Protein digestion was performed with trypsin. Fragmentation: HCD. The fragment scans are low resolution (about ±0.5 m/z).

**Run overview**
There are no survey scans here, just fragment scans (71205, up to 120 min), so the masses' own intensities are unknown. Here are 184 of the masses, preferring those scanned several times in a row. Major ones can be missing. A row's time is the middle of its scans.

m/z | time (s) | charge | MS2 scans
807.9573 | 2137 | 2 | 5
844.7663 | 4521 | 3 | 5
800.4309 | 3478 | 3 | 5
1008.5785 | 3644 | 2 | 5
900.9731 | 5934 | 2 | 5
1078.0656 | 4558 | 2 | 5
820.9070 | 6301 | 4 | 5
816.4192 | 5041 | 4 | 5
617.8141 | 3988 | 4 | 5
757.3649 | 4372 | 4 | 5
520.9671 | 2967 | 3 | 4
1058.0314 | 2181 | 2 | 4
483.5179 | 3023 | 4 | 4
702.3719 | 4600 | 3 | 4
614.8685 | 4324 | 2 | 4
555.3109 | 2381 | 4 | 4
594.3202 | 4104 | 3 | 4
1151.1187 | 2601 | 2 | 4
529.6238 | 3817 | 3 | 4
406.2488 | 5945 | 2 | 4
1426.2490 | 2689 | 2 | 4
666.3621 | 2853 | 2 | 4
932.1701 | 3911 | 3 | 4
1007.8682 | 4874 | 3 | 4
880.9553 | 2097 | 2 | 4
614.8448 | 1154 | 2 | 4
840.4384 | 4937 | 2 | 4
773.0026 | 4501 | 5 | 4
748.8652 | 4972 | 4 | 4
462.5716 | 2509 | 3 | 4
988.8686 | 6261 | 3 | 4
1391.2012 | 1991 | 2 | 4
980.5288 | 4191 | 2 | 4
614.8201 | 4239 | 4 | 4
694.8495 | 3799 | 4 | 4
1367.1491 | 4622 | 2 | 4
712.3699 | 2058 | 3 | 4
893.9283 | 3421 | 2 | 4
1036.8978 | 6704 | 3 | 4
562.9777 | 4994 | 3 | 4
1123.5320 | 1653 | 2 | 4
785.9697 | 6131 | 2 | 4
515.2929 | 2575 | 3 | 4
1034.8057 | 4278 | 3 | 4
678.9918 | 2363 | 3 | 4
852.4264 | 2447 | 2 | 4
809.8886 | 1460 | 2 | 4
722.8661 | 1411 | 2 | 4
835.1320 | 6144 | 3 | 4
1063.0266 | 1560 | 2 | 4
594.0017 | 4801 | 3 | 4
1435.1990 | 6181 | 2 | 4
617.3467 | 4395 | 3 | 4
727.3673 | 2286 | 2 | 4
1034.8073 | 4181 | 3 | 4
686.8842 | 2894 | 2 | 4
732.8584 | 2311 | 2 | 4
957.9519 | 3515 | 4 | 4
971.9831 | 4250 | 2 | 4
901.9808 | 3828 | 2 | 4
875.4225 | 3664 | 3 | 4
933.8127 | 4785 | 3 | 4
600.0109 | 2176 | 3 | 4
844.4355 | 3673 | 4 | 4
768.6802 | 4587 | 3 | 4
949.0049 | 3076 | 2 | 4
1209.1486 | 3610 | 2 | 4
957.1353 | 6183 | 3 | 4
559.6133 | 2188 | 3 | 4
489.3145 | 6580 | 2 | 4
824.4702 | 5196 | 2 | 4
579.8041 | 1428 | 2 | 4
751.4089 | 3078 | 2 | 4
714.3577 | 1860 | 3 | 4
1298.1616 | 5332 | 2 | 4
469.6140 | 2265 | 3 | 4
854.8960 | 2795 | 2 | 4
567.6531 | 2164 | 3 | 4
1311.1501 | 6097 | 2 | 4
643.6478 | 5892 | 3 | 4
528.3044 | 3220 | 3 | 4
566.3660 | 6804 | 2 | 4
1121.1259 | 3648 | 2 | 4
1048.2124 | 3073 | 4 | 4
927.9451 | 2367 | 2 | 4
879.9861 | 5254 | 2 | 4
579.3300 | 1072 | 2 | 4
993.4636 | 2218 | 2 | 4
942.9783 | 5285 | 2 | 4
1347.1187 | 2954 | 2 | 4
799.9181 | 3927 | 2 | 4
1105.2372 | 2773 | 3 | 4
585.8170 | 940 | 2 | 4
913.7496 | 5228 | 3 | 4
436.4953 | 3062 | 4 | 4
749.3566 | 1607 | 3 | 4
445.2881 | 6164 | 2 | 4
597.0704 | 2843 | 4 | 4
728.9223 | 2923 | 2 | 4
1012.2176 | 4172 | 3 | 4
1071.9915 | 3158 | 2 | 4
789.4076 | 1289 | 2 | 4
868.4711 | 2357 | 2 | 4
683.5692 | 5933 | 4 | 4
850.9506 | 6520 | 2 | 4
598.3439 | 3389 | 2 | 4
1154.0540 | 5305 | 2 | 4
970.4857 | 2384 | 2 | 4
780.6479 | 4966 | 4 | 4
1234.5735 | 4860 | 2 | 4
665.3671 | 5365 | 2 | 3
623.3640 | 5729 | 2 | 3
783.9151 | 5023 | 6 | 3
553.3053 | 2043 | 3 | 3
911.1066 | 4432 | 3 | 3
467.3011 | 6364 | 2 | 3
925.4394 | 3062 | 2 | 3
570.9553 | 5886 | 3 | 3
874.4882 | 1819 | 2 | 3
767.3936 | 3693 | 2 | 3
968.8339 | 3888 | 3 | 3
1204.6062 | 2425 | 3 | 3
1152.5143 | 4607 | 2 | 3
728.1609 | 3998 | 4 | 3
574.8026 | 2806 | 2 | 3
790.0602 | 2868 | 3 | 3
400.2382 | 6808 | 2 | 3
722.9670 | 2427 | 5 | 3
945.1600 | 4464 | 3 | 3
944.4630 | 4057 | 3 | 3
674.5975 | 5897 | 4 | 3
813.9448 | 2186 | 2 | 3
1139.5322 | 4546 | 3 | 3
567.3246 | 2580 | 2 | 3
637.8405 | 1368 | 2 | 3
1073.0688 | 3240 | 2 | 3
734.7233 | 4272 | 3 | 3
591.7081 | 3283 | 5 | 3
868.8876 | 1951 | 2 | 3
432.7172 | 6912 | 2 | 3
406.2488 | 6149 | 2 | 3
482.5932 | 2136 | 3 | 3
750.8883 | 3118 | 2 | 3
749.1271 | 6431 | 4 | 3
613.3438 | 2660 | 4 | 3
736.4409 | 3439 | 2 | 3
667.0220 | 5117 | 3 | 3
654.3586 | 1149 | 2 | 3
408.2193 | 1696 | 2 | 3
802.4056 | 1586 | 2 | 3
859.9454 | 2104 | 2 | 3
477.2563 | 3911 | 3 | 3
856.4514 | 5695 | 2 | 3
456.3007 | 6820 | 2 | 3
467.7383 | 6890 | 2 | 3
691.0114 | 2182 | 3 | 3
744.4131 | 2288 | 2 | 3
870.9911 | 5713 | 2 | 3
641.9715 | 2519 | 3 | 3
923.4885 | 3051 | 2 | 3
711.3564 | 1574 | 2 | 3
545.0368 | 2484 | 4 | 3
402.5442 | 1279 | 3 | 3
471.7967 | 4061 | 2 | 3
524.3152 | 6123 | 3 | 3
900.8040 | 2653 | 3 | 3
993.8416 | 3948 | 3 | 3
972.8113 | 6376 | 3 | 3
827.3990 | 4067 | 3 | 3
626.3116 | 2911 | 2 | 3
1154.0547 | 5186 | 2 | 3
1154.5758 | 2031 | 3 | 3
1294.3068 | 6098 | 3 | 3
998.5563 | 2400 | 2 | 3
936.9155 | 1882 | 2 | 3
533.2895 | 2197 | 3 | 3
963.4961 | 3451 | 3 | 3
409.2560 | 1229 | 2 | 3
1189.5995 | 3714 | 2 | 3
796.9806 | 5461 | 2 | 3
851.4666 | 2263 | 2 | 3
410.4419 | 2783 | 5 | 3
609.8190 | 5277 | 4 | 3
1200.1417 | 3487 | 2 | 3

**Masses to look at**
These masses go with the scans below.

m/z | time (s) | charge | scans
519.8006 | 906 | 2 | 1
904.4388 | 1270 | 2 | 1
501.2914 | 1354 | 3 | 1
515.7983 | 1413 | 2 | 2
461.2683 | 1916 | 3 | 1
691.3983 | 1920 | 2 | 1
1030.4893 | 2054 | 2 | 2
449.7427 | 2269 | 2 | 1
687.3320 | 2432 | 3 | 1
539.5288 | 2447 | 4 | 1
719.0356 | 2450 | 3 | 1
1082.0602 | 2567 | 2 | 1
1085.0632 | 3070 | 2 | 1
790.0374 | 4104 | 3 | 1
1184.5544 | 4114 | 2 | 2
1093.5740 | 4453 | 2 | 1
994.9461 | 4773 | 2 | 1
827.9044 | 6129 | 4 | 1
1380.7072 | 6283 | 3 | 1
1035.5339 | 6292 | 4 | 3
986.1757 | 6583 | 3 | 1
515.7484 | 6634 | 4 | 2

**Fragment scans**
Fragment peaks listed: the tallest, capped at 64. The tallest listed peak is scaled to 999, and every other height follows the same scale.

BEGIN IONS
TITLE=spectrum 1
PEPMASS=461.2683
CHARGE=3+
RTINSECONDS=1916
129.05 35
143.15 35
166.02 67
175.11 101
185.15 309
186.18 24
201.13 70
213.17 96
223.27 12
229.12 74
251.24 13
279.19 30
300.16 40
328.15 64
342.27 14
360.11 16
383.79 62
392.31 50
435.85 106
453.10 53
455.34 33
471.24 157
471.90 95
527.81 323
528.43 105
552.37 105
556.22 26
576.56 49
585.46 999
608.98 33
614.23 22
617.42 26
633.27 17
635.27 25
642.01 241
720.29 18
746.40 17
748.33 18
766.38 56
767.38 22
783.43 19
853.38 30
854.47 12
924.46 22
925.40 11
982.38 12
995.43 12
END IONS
Marked peaks: 175.11: y1, 185.15: a2, 213.17: b2, 328.15: b3, 392.31: y7++, 435.85: y8++, 455.34: prec-H2O+++, 471.24: y9++, 527.81: y10++, 556.22: y5-NH3, 585.46: y11++, 642.01: y12++, 766.38: y7-NH3, 767.38: y7-NH3 isotope, 783.43: y7, 924.46: y9-NH3, 925.40: y9-NH3 isotope
Suggested sequence: VLDLASPIGRGQR
Estimated probability: 0.99

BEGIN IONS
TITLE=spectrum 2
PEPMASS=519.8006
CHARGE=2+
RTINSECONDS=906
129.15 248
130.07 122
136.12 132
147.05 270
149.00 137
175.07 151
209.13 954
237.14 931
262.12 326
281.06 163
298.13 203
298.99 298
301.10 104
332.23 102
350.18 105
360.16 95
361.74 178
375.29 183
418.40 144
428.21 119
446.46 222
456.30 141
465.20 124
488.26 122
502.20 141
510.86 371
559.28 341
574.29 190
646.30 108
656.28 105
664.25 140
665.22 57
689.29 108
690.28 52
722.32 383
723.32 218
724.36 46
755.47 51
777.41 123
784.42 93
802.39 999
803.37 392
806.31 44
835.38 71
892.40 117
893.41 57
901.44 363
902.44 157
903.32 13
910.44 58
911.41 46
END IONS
Marked peaks: 147.05: y1, 209.13: a2, 237.14: b2, 262.12: y2, 332.23: b3-H2O, 350.18: b3, 375.29: y3, 428.21: y4-H2O, 465.20: b4, 510.86: prec-H2O++, 574.29: y5, 646.30: b6-H2O, 664.25: b6, 665.22: b6 isotope, 689.29: y6, 690.28: y6 isotope, 777.41: b7, 784.42: y7-H2O, 802.39: y7, 803.37: y7 isotope, 892.40: b8, 893.41: b8 isotope, 901.44: y8, 902.44: y8 isotope
Suggested sequence: HVIDKAIDK
Estimated probability: 0.99

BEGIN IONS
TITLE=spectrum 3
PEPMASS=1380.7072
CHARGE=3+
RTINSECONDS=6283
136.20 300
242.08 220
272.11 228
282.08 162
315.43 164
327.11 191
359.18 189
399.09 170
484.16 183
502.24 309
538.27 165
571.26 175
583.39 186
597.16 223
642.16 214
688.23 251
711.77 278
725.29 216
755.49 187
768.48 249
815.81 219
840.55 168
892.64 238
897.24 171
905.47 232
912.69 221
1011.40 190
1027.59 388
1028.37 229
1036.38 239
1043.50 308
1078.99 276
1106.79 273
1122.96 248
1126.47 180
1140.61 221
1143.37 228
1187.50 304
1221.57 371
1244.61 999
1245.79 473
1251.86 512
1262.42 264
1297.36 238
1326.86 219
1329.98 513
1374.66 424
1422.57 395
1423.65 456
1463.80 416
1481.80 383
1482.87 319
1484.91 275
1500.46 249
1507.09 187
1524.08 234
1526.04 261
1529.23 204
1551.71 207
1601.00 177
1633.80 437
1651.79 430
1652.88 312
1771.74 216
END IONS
Marked peaks: 136.20: imm(Y), 272.11: b3, 359.18: a4, 538.27: b9++, 711.77: b12++, 768.48: y7, 1011.40: y10, 1027.59: y20++, 1043.50: b17++ or b27+++, 1078.99: b18++, 1140.61: y11, 1187.50: b20++, 1244.61: b21++, 1251.86: y33+++, 1329.98: b23++, 1374.66: prec-H2O+++, 1422.57: b12, 1481.80: y14, 1482.87: y14 isotope, 1500.46: b26++, 1651.79: y16, 1652.88: y16 isotope, 1771.74: b32++
Suggested sequence: SLADIQQRYPHLPYQFQASEN[Deamidated]GLPMIETAAGLLNPVR isolated at M+1
Estimated probability: 0.90

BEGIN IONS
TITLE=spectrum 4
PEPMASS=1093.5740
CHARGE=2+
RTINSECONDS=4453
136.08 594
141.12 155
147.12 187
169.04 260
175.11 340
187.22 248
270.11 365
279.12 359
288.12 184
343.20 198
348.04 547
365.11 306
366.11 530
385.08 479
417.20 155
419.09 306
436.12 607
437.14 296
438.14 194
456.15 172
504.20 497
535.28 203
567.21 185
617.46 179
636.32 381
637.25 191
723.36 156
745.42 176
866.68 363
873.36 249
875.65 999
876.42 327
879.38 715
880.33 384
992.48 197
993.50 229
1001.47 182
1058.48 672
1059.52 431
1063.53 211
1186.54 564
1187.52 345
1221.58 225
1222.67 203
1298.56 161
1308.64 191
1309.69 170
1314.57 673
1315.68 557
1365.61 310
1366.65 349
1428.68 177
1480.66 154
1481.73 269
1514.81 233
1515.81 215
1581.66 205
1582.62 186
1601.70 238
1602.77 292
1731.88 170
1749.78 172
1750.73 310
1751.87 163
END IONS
Marked peaks: 175.11: y1, 187.22: a2, 270.11: y2-H2O, 288.12: y2, 343.20: b4, 417.20: y3, 456.15: b5, 504.20: y4, 567.21: b6-H2O, 617.46: y5, 745.42: y6, 873.36: y7, 1001.47: y8, 1058.48: y9, 1059.52: y9 isotope, 1186.54: y10, 1187.52: y10 isotope, 1314.57: y11, 1315.68: y11 isotope, 1514.81: y13, 1515.81: y13 isotope, 1601.70: y14, 1602.77: y14 isotope
Suggested sequence: TLAGLESSIQQGQQQLSELR
Estimated probability: 0.50
Not ruled out: TIAGLESSIQQGQQQLSELR, probability 0.50
I/L variants: identical fragment masses.

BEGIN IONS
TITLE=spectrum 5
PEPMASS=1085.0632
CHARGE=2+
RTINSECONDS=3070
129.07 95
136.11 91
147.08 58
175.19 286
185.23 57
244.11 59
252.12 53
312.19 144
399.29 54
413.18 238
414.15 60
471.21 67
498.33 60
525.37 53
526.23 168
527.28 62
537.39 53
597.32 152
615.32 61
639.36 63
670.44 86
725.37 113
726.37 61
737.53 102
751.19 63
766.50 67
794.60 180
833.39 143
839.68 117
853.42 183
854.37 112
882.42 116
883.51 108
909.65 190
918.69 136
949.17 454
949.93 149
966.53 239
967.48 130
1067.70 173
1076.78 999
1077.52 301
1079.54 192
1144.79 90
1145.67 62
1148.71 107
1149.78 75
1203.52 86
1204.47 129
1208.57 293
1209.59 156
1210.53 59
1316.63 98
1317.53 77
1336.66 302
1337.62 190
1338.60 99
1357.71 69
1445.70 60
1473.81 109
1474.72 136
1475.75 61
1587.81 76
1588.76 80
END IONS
Marked peaks: 136.11: imm(Y), 175.19: y1, 312.19: y2, 413.18: y3, 414.15: y3 isotope, 526.23: y4, 527.28: y4 isotope, 597.32: y5, 725.37: y6, 726.37: y6 isotope, 737.53: y12++, 794.60: y13++, 833.39: b7, 853.42: y7, 854.37: y7 isotope, 909.65: y15-H2O++, 918.69: y15++, 966.53: y8, 967.48: y8 isotope, 1079.54: y9, 1203.52: b10, 1208.57: y10, 1209.59: y10 isotope, 1316.63: b11, 1317.53: b11 isotope, 1336.66: y11, 1337.62: y11 isotope, 1473.81: y12, 1587.81: y13, 1588.76: y13 isotope
Suggested sequence: LGYTFNHQELLQQALTHR
Estimated probability: 0.99

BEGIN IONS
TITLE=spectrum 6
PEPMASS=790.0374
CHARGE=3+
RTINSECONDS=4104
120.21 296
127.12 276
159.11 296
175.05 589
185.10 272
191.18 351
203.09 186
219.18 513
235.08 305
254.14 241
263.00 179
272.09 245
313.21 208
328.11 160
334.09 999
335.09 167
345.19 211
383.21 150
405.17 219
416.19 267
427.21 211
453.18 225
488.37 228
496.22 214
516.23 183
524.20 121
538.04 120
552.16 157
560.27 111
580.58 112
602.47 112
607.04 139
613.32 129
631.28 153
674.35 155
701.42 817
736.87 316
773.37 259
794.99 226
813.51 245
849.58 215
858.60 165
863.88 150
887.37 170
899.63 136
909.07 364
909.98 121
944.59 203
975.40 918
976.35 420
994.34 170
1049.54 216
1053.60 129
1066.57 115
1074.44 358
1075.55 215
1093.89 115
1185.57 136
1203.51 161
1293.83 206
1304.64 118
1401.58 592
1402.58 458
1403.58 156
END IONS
Marked peaks: 159.11: imm(W), 175.05: y1, 191.18: a2, 219.18: b2, 334.09: b3, 453.18: a4, 488.37: y8++, 552.16: b5, 602.47: y10++, 613.32: y5-H2O, 631.28: y5, 701.42: y12++, 736.87: y13++, 858.60: y15++, 909.07: y16++, 944.59: y17++, 975.40: y8, 976.35: y8 isotope, 1066.57: y19-H2O++, 1074.44: y9, 1185.57: y10-H2O, 1203.51: y10, 1304.64: y11, 1401.58: y12, 1402.58: y12 isotope
Suggested sequence: FADFATQDAPTEVWGTHFTAR
Estimated probability: 0.99

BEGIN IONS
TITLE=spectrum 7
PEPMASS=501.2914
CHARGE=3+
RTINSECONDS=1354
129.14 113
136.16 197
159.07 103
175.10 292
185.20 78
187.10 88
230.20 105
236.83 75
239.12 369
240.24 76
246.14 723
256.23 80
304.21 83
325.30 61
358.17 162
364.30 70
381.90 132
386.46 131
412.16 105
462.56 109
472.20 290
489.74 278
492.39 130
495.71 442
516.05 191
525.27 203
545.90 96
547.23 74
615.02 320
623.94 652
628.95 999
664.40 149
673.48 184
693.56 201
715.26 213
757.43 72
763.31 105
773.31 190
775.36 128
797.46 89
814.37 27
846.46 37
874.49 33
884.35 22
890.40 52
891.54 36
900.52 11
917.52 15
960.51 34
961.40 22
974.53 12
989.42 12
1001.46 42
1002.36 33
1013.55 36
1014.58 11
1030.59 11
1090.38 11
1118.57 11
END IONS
Marked peaks: 136.16: imm(Y), 175.10: y1, 236.83: y4++, 239.12: b2-NH3, 246.14: y2, 256.23: b2, 358.17: y3-NH3, 412.16: b4, 472.20: y4, 489.74: y8++, 516.05: b9++, 525.27: b5, 545.90: y9++, 615.02: y11-H2O++, 623.94: y11++, 628.95: b11++, 664.40: b12++, 757.43: b7-H2O, 775.36: b7, 814.37: y7, 874.49: b8, 960.51: y8-NH3, 961.40: y8-NH3 isotope, 1013.55: b9-NH3, 1014.58: b9-NH3 isotope, 1030.59: b9
Suggested sequence: VRGVLYSVRPEAR
Estimated probability: 0.99

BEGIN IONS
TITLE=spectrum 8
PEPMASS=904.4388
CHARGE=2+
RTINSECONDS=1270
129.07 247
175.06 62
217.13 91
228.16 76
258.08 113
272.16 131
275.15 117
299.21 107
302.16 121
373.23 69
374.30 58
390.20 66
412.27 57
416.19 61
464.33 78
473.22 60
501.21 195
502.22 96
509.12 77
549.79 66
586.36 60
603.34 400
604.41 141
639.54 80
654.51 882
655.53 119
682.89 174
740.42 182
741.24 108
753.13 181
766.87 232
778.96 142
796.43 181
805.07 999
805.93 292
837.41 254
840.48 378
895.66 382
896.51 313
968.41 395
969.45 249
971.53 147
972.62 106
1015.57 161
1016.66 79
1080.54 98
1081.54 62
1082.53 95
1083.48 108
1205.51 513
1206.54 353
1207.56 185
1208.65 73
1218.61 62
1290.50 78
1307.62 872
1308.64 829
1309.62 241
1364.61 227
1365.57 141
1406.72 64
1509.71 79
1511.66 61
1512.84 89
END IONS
Marked peaks: 129.07: b2, 258.08: y2-NH3, 275.15: y2, 373.23: y3-NH3, 390.20: y3, 416.19: a5, 473.22: a6, 501.21: b6, 586.36: y5-NH3, 603.34: y5, 604.41: y5 isotope, 654.51: y12++, 682.89: y13++, 740.42: y6, 741.24: y6 isotope, 805.07: y15++, 840.48: b10 or y16++, 895.66: prec-H2O++, 968.41: y8, 969.45: y8 isotope, 1082.53: y9, 1205.51: b13, 1206.54: b13 isotope, 1290.50: y12-NH3, 1307.62: y12, 1308.64: y12 isotope, 1364.61: y13, 1365.57: y13 isotope, 1511.66: y14
Suggested sequence: AGAPFGPGANPMHGRDQK
Estimated probability: 0.99

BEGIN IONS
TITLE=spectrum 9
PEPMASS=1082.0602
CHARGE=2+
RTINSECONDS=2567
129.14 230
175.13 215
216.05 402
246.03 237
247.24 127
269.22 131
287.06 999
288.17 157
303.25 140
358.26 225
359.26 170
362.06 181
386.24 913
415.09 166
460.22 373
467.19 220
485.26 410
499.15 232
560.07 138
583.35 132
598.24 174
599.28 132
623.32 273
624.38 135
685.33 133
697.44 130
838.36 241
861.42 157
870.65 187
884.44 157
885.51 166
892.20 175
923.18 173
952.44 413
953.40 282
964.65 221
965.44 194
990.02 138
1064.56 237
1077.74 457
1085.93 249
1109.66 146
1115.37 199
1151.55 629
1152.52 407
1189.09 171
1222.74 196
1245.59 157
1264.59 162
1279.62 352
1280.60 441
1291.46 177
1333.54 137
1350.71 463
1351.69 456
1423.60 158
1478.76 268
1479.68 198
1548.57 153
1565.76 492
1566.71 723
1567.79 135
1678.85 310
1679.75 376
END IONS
Marked peaks: 175.13: y1, 216.05: b2, 246.03: y2, 269.22: b3-H2O, 287.06: b3, 358.26: a4, 359.26: y3, 386.24: b4, 460.22: y4, 467.19: b5-H2O, 485.26: b5, 598.24: b6, 623.32: y5, 624.38: y5 isotope, 685.33: b7, 838.36: y7, 884.44: b9, 952.44: y8, 953.40: y8 isotope, 1151.55: y10, 1152.52: y10 isotope, 1279.62: y11, 1333.54: y12-NH3, 1350.71: y12, 1351.69: y12 isotope, 1478.76: y13, 1479.68: y13 isotope, 1565.76: y14, 1678.85: y15, 1679.75: y15 isotope
Suggested sequence: SQAVVLSQAQAQNSQYTLAR
Estimated probability: 0.99

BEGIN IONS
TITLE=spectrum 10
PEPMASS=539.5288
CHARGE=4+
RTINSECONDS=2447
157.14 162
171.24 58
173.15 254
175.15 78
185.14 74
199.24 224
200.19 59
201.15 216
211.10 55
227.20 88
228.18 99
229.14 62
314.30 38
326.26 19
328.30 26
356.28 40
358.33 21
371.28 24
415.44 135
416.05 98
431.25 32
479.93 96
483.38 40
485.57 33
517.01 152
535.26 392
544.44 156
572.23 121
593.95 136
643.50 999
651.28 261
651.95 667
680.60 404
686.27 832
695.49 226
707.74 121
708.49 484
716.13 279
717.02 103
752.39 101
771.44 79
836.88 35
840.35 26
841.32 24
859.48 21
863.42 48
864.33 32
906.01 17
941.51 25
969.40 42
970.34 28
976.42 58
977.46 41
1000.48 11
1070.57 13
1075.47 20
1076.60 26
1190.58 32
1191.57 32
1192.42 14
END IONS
Marked peaks: 157.14: y1-H2O, 175.15: y1, 211.10: b2-NH3, 228.18: b2, 356.28: b6++, 415.44: y6++, 479.93: y7++, 483.38: b4, 485.57: b8++, 544.44: y8++, 593.95: y9++, 643.50: y15+++, 686.27: y16+++, 716.13: y5, 717.02: y5 isotope, 771.44: y12++, 836.88: y13++, 840.35: b7, 969.40: b8, 970.34: b8 isotope
Suggested sequence: VQVRMPEEVEELEQQRR
Estimated probability: 0.99

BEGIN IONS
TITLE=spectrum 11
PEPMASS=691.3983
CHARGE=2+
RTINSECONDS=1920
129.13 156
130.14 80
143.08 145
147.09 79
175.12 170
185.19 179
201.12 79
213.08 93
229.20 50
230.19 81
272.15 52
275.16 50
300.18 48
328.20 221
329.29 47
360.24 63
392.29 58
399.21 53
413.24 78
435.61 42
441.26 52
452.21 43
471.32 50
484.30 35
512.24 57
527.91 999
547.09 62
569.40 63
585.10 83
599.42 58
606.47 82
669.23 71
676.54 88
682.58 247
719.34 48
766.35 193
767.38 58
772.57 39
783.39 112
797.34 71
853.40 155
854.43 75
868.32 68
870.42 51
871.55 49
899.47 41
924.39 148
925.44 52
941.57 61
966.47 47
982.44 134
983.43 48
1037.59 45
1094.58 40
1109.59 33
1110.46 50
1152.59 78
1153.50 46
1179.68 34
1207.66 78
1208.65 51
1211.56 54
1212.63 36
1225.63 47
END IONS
Same neutral mass as scan 1, in a different charge state and at about the same time. Recurring here: scan 1's b2, b3, y1, y7, y7++, y9++ and y10++.
Marked peaks: 175.12: y1, 185.19: a2, 213.08: b2, 300.18: a3, 328.20: b3, 360.24: y3, 392.29: y7++, 413.24: a4, 441.26: b4, 471.32: y9++, 484.30: a5, 512.24: b5, 527.91: y10++, 599.42: b6, 682.58: prec-H2O++, 766.35: y7-NH3, 767.38: y7-NH3 isotope, 783.39: y7, 853.40: y8-NH3, 854.43: y8-NH3 isotope, 870.42: y8, 924.39: y9-NH3, 925.44: y9-NH3 isotope, 941.57: y9, 1037.59: y10-NH3, 1152.59: y11-NH3, 1153.50: y11-NH3 isotope, 1179.68: a12, 1207.66: b12, 1208.65: b12 isotope
Suggested sequence: VLDLASPIGRGQR
Estimated probability: 0.99

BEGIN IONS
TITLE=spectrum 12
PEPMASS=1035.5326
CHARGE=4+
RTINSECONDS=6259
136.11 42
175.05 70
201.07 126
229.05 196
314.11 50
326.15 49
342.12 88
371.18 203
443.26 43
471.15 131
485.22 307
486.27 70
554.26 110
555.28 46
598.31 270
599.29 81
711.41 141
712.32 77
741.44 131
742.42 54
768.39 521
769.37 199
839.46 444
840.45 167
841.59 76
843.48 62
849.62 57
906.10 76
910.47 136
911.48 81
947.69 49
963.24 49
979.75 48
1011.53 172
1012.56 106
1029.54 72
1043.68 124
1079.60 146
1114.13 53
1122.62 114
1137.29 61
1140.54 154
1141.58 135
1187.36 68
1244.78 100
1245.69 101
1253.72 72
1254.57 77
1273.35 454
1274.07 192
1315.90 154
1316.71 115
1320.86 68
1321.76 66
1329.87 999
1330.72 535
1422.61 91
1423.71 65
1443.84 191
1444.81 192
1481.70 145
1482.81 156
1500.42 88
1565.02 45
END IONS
Marked peaks: 136.11: imm(Y), 175.05: y1, 201.07: b2, 371.18: y3, 485.22: y4, 486.27: y4 isotope, 598.31: y5, 599.29: y5 isotope, 711.41: y6, 712.32: y6 isotope, 741.44: y14++, 768.39: y7, 769.37: y7 isotope, 839.46: y8, 840.45: y8 isotope, 906.10: b15++, 910.47: y9, 911.48: y9 isotope, 1011.53: y10, 1012.56: y10 isotope, 1043.68: b17++ or b27+++, 1122.62: b19++ or y11-H2O, 1140.54: y11, 1141.58: y11 isotope, 1187.36: b20++, 1244.78: b21++, 1253.72: y12, 1273.35: b22++, 1329.87: b23++, 1422.61: b12, 1423.71: b12 isotope, 1443.84: b25++, 1481.70: y14, 1482.81: y14 isotope, 1500.42: b26++, 1565.02: b27++
Suggested sequence: SLADIQQRYPHLPYQFQASEN[Deamidated]GLPMIETAAGLLNPVR
Estimated probability: 0.40
Not ruled out: SLADIQ[Deamidated]QRYPHLPYQFQASENGLPMIETAAGLLNPVR, probability 0.20; SLADIQQ[Deamidated]RYPHLPYQFQASENGLPMIETAAGLLNPVR, probability 0.15; SLADIQQRYPHLPYQFQ[Deamidated]ASENGLPMIETAAGLLNPVR, probability 0.10
The fragments leave the site open.

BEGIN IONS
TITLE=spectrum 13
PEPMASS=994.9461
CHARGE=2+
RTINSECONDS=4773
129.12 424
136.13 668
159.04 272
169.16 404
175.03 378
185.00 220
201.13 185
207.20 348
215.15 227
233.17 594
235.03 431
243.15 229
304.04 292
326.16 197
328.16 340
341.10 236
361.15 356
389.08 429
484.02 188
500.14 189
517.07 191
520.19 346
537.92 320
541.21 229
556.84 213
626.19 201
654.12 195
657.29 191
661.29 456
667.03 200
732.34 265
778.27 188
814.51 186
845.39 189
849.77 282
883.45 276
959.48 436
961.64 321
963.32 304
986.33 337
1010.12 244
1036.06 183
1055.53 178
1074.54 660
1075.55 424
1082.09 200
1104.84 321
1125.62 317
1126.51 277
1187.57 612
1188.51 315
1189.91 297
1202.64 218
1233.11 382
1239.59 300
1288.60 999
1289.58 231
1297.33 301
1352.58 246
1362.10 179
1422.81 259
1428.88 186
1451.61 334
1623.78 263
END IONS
Marked peaks: 159.04: imm(W), 175.03: y1, 207.20: a2, 235.03: b2, 361.15: y2, 520.19: b5-H2O, 537.92: y9++, 661.29: y5, 732.34: y6, 845.39: y7, 959.48: y8, 986.33: prec-H2O++, 1074.54: y9, 1075.55: y9 isotope, 1187.57: y10, 1188.51: y10 isotope, 1288.60: y11, 1289.58: y11 isotope, 1451.61: y12, 1623.78: y14
Suggested sequence: YAMGDYTLDNLANGEWR
Estimated probability: 0.99

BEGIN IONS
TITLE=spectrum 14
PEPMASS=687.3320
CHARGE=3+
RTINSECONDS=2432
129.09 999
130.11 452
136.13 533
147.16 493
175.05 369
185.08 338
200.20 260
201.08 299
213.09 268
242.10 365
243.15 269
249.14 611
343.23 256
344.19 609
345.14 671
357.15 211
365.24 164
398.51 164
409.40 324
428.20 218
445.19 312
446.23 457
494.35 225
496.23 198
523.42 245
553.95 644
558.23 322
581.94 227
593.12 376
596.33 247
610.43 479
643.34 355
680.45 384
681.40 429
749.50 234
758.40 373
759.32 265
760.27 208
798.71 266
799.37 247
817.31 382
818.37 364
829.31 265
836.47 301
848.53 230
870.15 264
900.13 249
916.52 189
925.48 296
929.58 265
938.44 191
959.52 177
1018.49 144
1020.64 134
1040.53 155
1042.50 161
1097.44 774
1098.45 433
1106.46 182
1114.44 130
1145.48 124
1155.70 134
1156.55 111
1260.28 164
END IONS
Marked peaks: 129.09: y1-H2O, 147.16: y1, 175.05: a2, 185.08: b2-H2O, 200.20: y2-H2O, 201.08: y2-NH3, 242.10: b3-H2O, 365.24: y3, 409.40: y7++, 446.23: y4-H2O, 558.23: y14+++, 593.12: y5, 596.33: y10++, 680.45: y6, 681.40: prec-H2O+++, 798.71: b14++, 817.31: y7, 836.47: y14++, 848.53: b15++, 916.52: y8, 929.58: y16++
Suggested sequence: TTGEHEVN[Deamidated]FQVHSEVFAK
Estimated probability: 0.75
Not ruled out: TTGEHEVNFQ[Deamidated]VHSEVFAK, probability 0.20
The fragments leave the site open.

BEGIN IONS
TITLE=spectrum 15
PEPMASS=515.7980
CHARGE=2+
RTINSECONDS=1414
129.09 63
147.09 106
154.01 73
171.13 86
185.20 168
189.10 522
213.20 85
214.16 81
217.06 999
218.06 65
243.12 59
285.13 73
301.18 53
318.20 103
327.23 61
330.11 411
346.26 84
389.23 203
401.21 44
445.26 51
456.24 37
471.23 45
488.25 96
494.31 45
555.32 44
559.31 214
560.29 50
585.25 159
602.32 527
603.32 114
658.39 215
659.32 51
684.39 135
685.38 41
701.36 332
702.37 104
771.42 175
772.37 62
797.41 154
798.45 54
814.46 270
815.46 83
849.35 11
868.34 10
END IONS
Marked peaks: 129.09: y1-H2O, 147.09: y1, 189.10: a2, 217.06: b2, 301.18: y2-NH3, 318.20: y2, 330.11: b3, 389.23: y3, 401.21: a4, 471.23: y4-NH3, 488.25: y4, 585.25: y5-NH3, 602.32: y5, 603.32: y5 isotope, 684.39: y6-NH3, 701.36: y6, 702.37: y6 isotope, 797.41: y7-NH3, 798.45: y7-NH3 isotope, 814.46: y7, 815.46: y7 isotope
Suggested sequence: SELVNVAK[Carbamyl]K
Estimated probability: 0.90

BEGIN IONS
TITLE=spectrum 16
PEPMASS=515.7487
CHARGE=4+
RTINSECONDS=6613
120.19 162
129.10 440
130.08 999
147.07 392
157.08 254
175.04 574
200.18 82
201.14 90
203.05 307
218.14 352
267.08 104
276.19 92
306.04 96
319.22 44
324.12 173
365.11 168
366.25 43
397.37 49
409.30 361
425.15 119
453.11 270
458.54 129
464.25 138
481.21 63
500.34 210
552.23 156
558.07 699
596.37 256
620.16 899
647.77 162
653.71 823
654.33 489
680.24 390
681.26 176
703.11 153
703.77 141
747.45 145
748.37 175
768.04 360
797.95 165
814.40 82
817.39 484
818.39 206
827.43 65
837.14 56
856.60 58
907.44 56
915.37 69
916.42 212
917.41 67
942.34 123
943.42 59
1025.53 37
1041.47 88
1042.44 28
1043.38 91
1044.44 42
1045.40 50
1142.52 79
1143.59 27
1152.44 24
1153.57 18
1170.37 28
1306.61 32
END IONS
Marked peaks: 120.19: imm(F), 129.10: y1-H2O, 130.08: y1-NH3, 147.07: y1, 175.04: a2, 200.18: y2-H2O, 201.14: y2-NH3, 203.05: b2, 218.14: y2, 365.11: y3, 366.25: y3 isotope, 409.30: y7++, 464.25: y4, 558.07: y14+++, 596.37: y10++, 620.16: y16+++, 653.71: y11++ or y17+++, 680.24: y6, 681.26: y6 isotope, 703.11: y12++, 768.04: y13++, 817.39: y7, 818.39: y7 isotope, 827.43: y14-H2O++, 916.42: y8, 917.41: y8 isotope, 1306.61: y11
Suggested sequence: TTGEHEVN[Deamidated]FQVHSEVFAK
Estimated probability: 0.90
Not ruled out: TTGEHEVNFQ[Deamidated]VHSEVFAK, probability 0.10
The fragments leave the site open.

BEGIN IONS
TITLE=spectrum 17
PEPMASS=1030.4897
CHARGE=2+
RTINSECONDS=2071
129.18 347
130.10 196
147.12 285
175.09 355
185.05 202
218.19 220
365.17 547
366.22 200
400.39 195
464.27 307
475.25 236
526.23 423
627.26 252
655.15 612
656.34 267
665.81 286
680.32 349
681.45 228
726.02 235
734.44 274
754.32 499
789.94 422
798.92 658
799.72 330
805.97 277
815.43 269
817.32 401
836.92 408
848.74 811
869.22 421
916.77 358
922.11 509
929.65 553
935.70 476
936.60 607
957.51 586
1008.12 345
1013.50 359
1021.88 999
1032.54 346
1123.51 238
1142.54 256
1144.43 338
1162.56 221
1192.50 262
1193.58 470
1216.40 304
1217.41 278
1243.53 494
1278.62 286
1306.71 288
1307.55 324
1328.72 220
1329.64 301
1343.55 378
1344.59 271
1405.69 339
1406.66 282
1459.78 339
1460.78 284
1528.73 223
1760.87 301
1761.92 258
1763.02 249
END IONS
Same neutral mass as scan 16, at another charge, but 76 min earlier. A modification may sit on another residue here, which would move the fragments between the two sites. Recurring here: scan 16's y1, y2, y3, y4, y6, y7 and y11.
Marked peaks: 147.12: y1, 175.09: a2, 185.05: b2-H2O, 218.19: y2, 365.17: y3, 464.27: y4, 526.23: b5, 627.26: a6, 655.15: b6, 656.34: b6 isotope, 680.32: y6, 734.44: b13++, 754.32: b7, 798.92: b14++, 817.32: y7, 922.11: b16++, 929.65: y16++, 957.51: b17++, 1144.43: b10, 1192.50: y10, 1243.53: b11, 1306.71: y11, 1405.69: y12, 1406.66: y12 isotope
Suggested sequence: TTGEHEVNFQ[Deamidated]VHSEVFAK
Estimated probability: 0.55
Not ruled out: TTGEHEVN[Deamidated]FQVHSEVFAK, probability 0.40
The fragments leave the site open.

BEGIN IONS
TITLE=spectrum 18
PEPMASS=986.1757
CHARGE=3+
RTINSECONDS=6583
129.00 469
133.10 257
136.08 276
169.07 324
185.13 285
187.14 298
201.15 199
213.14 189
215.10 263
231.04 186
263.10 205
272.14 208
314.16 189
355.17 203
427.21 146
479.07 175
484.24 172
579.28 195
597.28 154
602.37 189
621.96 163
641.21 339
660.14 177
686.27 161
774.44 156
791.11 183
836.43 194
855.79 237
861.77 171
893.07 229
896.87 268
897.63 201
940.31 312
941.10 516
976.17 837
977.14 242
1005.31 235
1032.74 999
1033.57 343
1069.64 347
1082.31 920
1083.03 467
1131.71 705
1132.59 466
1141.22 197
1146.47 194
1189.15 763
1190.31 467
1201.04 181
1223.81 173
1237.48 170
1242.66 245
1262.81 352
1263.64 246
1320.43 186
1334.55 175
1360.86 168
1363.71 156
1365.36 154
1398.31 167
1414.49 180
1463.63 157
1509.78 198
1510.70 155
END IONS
Marked peaks: 169.07: b2-H2O, 187.14: b2, 272.14: y2, 484.24: y9++, 579.28: b5, 791.11: y15++, 896.87: y17++, 940.31: y18++, 976.17: y19++, 1005.31: b9, 1032.74: y20++, 1082.31: y21++, 1131.71: y22++, 1146.47: b11-NH3, 1189.15: y23++, 1242.66: b12-H2O, 1262.81: y24++, 1360.86: y13-H2O, 1509.78: y14, 1510.70: y14 isotope
Suggested sequence: GEMNFDVVIASPDAMRVVGQLGQVLGPR isolated at M+1
Estimated probability: 0.85
Not ruled out: GEMN[Deamidated]FDVVIASPDAMRVVGQLGQVLGPR, probability 0.05

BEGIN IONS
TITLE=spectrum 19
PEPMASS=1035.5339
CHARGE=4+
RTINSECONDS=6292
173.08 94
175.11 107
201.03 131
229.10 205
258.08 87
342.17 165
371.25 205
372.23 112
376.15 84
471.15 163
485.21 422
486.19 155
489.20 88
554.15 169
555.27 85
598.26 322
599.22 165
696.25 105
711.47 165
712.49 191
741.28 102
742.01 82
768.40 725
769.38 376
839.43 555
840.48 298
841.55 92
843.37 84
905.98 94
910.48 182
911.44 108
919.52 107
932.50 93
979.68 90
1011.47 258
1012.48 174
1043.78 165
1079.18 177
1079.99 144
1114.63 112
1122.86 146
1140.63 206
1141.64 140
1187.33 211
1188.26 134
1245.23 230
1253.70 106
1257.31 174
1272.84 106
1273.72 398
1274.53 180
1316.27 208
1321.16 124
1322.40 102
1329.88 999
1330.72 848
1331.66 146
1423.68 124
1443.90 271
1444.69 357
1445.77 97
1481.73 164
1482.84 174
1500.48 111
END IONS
Marked peaks: 173.08: a2, 175.11: y1, 201.03: b2, 371.25: y3, 485.21: y4, 486.19: y4 isotope, 598.26: y5, 599.22: y5 isotope, 711.47: y6, 768.40: y7, 769.38: y7 isotope, 839.43: y8, 840.48: y8 isotope, 905.98: b15++, 910.48: y9, 911.44: y9 isotope, 979.68: b16++, 1011.47: y10, 1012.48: y10 isotope, 1043.78: b27+++ or b17++, 1079.18: b18++, 1140.63: y11, 1141.64: y11 isotope, 1187.33: b20++, 1253.70: y12, 1329.88: b23++, 1443.90: b25++, 1481.73: y14, 1482.84: y14 isotope, 1500.48: b26++
Suggested sequence: SLADIQQRYPHLPYQFQASEN[Deamidated]GLPMIETAAGLLNPVR
Estimated probability: 0.45
Not ruled out: SLADIQ[Deamidated]QRYPHLPYQFQASENGLPMIETAAGLLNPVR, probability 0.10; SLADIQQ[Deamidated]RYPHLPYQFQASENGLPMIETAAGLLNPVR, probability 0.10; something else, probability 0.35
The fragments leave the site open.

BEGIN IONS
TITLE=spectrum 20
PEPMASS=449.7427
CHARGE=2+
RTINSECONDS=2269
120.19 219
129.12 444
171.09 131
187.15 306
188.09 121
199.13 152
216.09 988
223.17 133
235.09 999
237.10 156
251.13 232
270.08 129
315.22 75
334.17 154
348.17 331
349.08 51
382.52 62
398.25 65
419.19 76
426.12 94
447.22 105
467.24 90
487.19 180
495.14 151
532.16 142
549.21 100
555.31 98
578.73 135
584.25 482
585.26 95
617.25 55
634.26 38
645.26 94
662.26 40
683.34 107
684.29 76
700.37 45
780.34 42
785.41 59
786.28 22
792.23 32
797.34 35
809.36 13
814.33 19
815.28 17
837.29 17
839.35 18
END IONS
Marked peaks: 120.19: imm(F), 199.13: b2-NH3, 216.09: b2, 237.10: y2, 315.22: b3, 487.19: y4, 532.16: b5-NH3, 549.21: b5, 584.25: y5, 585.26: y5 isotope, 634.26: a6, 645.26: b6-NH3, 662.26: b6, 683.34: y6, 780.34: y7-NH3, 792.23: b7-NH3, 797.34: y7, 809.36: b7
Suggested sequence: TNVPHIFA
Estimated probability: 0.99

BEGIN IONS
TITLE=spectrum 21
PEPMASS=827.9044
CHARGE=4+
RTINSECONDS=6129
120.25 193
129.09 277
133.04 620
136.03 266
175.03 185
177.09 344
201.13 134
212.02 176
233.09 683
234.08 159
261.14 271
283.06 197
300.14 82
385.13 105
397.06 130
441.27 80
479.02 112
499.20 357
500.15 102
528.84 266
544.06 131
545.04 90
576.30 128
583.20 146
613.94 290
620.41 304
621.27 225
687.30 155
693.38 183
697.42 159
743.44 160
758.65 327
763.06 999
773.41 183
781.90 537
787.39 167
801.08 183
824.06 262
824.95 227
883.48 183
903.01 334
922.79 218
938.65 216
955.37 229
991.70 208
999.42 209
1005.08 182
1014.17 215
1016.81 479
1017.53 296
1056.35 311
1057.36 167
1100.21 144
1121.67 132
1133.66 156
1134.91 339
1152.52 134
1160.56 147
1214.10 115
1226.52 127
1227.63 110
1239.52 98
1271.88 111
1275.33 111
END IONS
Marked peaks: 136.03: imm(Y), 175.03: y1, 233.09: a2, 261.14: b2, 385.13: y3-NH3, 499.20: y4, 500.15: y4 isotope, 528.84: y9++ or y14-H2O+++, 613.94: y11++, 687.30: y12++, 693.38: y6, 903.01: b14-H2O++, 955.37: y8, 1016.81: y25+++, 1056.35: y9, 1057.36: y9 isotope, 1152.52: y10-NH3 or y19++, 1226.52: y11, 1227.63: y11 isotope
Suggested sequence: LFPNANWYERETWDLFGITFDGHPNLR
Estimated probability: 0.99

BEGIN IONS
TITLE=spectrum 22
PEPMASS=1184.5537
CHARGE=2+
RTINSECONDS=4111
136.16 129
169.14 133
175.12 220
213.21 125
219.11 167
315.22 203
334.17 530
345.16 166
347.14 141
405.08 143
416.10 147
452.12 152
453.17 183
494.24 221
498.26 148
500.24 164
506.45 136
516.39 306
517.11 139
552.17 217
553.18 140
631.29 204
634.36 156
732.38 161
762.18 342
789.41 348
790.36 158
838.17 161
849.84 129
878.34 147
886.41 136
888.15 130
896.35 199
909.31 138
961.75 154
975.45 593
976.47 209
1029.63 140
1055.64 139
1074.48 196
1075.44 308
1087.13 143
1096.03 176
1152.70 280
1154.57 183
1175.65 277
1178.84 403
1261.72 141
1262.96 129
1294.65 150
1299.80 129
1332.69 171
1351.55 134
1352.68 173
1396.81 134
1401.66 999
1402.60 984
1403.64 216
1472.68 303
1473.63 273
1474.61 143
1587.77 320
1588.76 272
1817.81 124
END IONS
The same neutral mass as scan 6, at another charge and at about the same time. Recurring here: scan 6's b2, b3, b5, y1, y5, y8, y9 and y12.
Marked peaks: 175.12: y1, 219.11: b2, 334.17: b3, 347.14: y3, 453.17: a4, 494.24: y4, 552.17: b5, 631.29: y5, 732.38: y6, 789.41: y7, 790.36: y7 isotope, 878.34: b8-H2O, 896.35: b8, 975.45: y8, 976.47: y8 isotope, 1074.48: y9, 1075.44: y19++, 1175.65: prec-H2O++, 1294.65: b12, 1401.66: y12, 1402.60: y12 isotope, 1472.68: y13, 1473.63: y13 isotope, 1587.77: y14, 1588.76: y14 isotope
Suggested sequence: FADFATQDAPTEVWGTHFTAR
Estimated probability: 0.99

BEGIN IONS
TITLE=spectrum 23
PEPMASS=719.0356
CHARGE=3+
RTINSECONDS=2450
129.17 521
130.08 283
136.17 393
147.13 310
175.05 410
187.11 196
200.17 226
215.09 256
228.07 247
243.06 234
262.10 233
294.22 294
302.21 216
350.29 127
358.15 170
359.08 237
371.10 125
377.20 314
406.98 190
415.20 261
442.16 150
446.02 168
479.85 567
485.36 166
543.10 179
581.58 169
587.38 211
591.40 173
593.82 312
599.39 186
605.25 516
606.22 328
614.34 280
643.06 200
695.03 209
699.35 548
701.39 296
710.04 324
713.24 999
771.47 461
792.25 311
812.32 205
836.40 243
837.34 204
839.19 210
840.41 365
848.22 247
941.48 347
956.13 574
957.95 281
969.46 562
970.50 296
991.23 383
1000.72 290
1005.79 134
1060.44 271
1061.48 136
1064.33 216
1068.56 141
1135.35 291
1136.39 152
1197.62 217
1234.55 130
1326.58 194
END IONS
The same neutral mass as scan 10, in a different charge state and at about the same time. The peaks in common include scan 10's b7, b8, b8++, y1, y6++, y7++, y9++ and y12++.
Marked peaks: 175.05: y1, 200.17: a2, 228.07: b2, 294.22: y4++, 415.20: y6++, 442.16: y3-NH3, 479.85: y7++, 485.36: b8++, 587.38: y4, 593.82: y9++, 599.39: b10++, 614.34: b5, 713.24: prec-H2O+++, 771.47: y12++, 812.32: y6-NH3 or a7, 840.41: b7, 969.46: b8, 970.50: b8 isotope, 991.23: b16++, 1068.56: b9, 1197.62: b10, 1326.58: b11
Suggested sequence: VQVRMPEEVEELEQQRR
Estimated probability: 0.99

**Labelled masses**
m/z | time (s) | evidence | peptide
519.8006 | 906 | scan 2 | HVIDKAIDK
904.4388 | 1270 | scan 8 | AGAPFGPGANPMHGRDQK
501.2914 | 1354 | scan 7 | VRGVLYSVRPEAR
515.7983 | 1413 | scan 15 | SELVNVAK[Carbamyl]K
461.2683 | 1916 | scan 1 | VLDLASPIGRGQR
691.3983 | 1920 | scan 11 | VLDLASPIGRGQR
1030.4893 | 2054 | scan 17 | TTGEHEVNFQ[Deamidated]VHSEVFAK (site uncertain)
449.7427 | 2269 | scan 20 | TNVPHIFA
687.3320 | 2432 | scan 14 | TTGEHEVN[Deamidated]FQVHSEVFAK (site uncertain)
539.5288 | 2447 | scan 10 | VQVRMPEEVEELEQQRR
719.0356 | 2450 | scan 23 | VQVRMPEEVEELEQQRR
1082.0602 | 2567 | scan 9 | SQAVVLSQAQAQNSQYTLAR
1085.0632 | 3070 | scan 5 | LGYTFNHQELLQQALTHR
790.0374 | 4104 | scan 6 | FADFATQDAPTEVWGTHFTAR
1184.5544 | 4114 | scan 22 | FADFATQDAPTEVWGTHFTAR
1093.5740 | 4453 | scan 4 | TLAGLESSIQQGQQQLSELR (I or L uncertain)
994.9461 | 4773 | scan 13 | YAMGDYTLDNLANGEWR
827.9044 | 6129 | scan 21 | LFPNANWYERETWDLFGITFDGHPNLR
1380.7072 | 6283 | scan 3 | SLADIQQRYPHLPYQFQASEN[Deamidated]GLPMIETAAGLLNPVR isolated at M+1
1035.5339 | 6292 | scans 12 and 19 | SLADIQQRYPHLPYQFQASEN[Deamidated]GLPMIETAAGLLNPVR (only a guess)
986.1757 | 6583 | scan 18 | GEMNFDVVIASPDAMRVVGQLGQVLGPR isolated at M+1 (modification uncertain)
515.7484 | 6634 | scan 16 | TTGEHEVN[Deamidated]FQVHSEVFAK (site uncertain)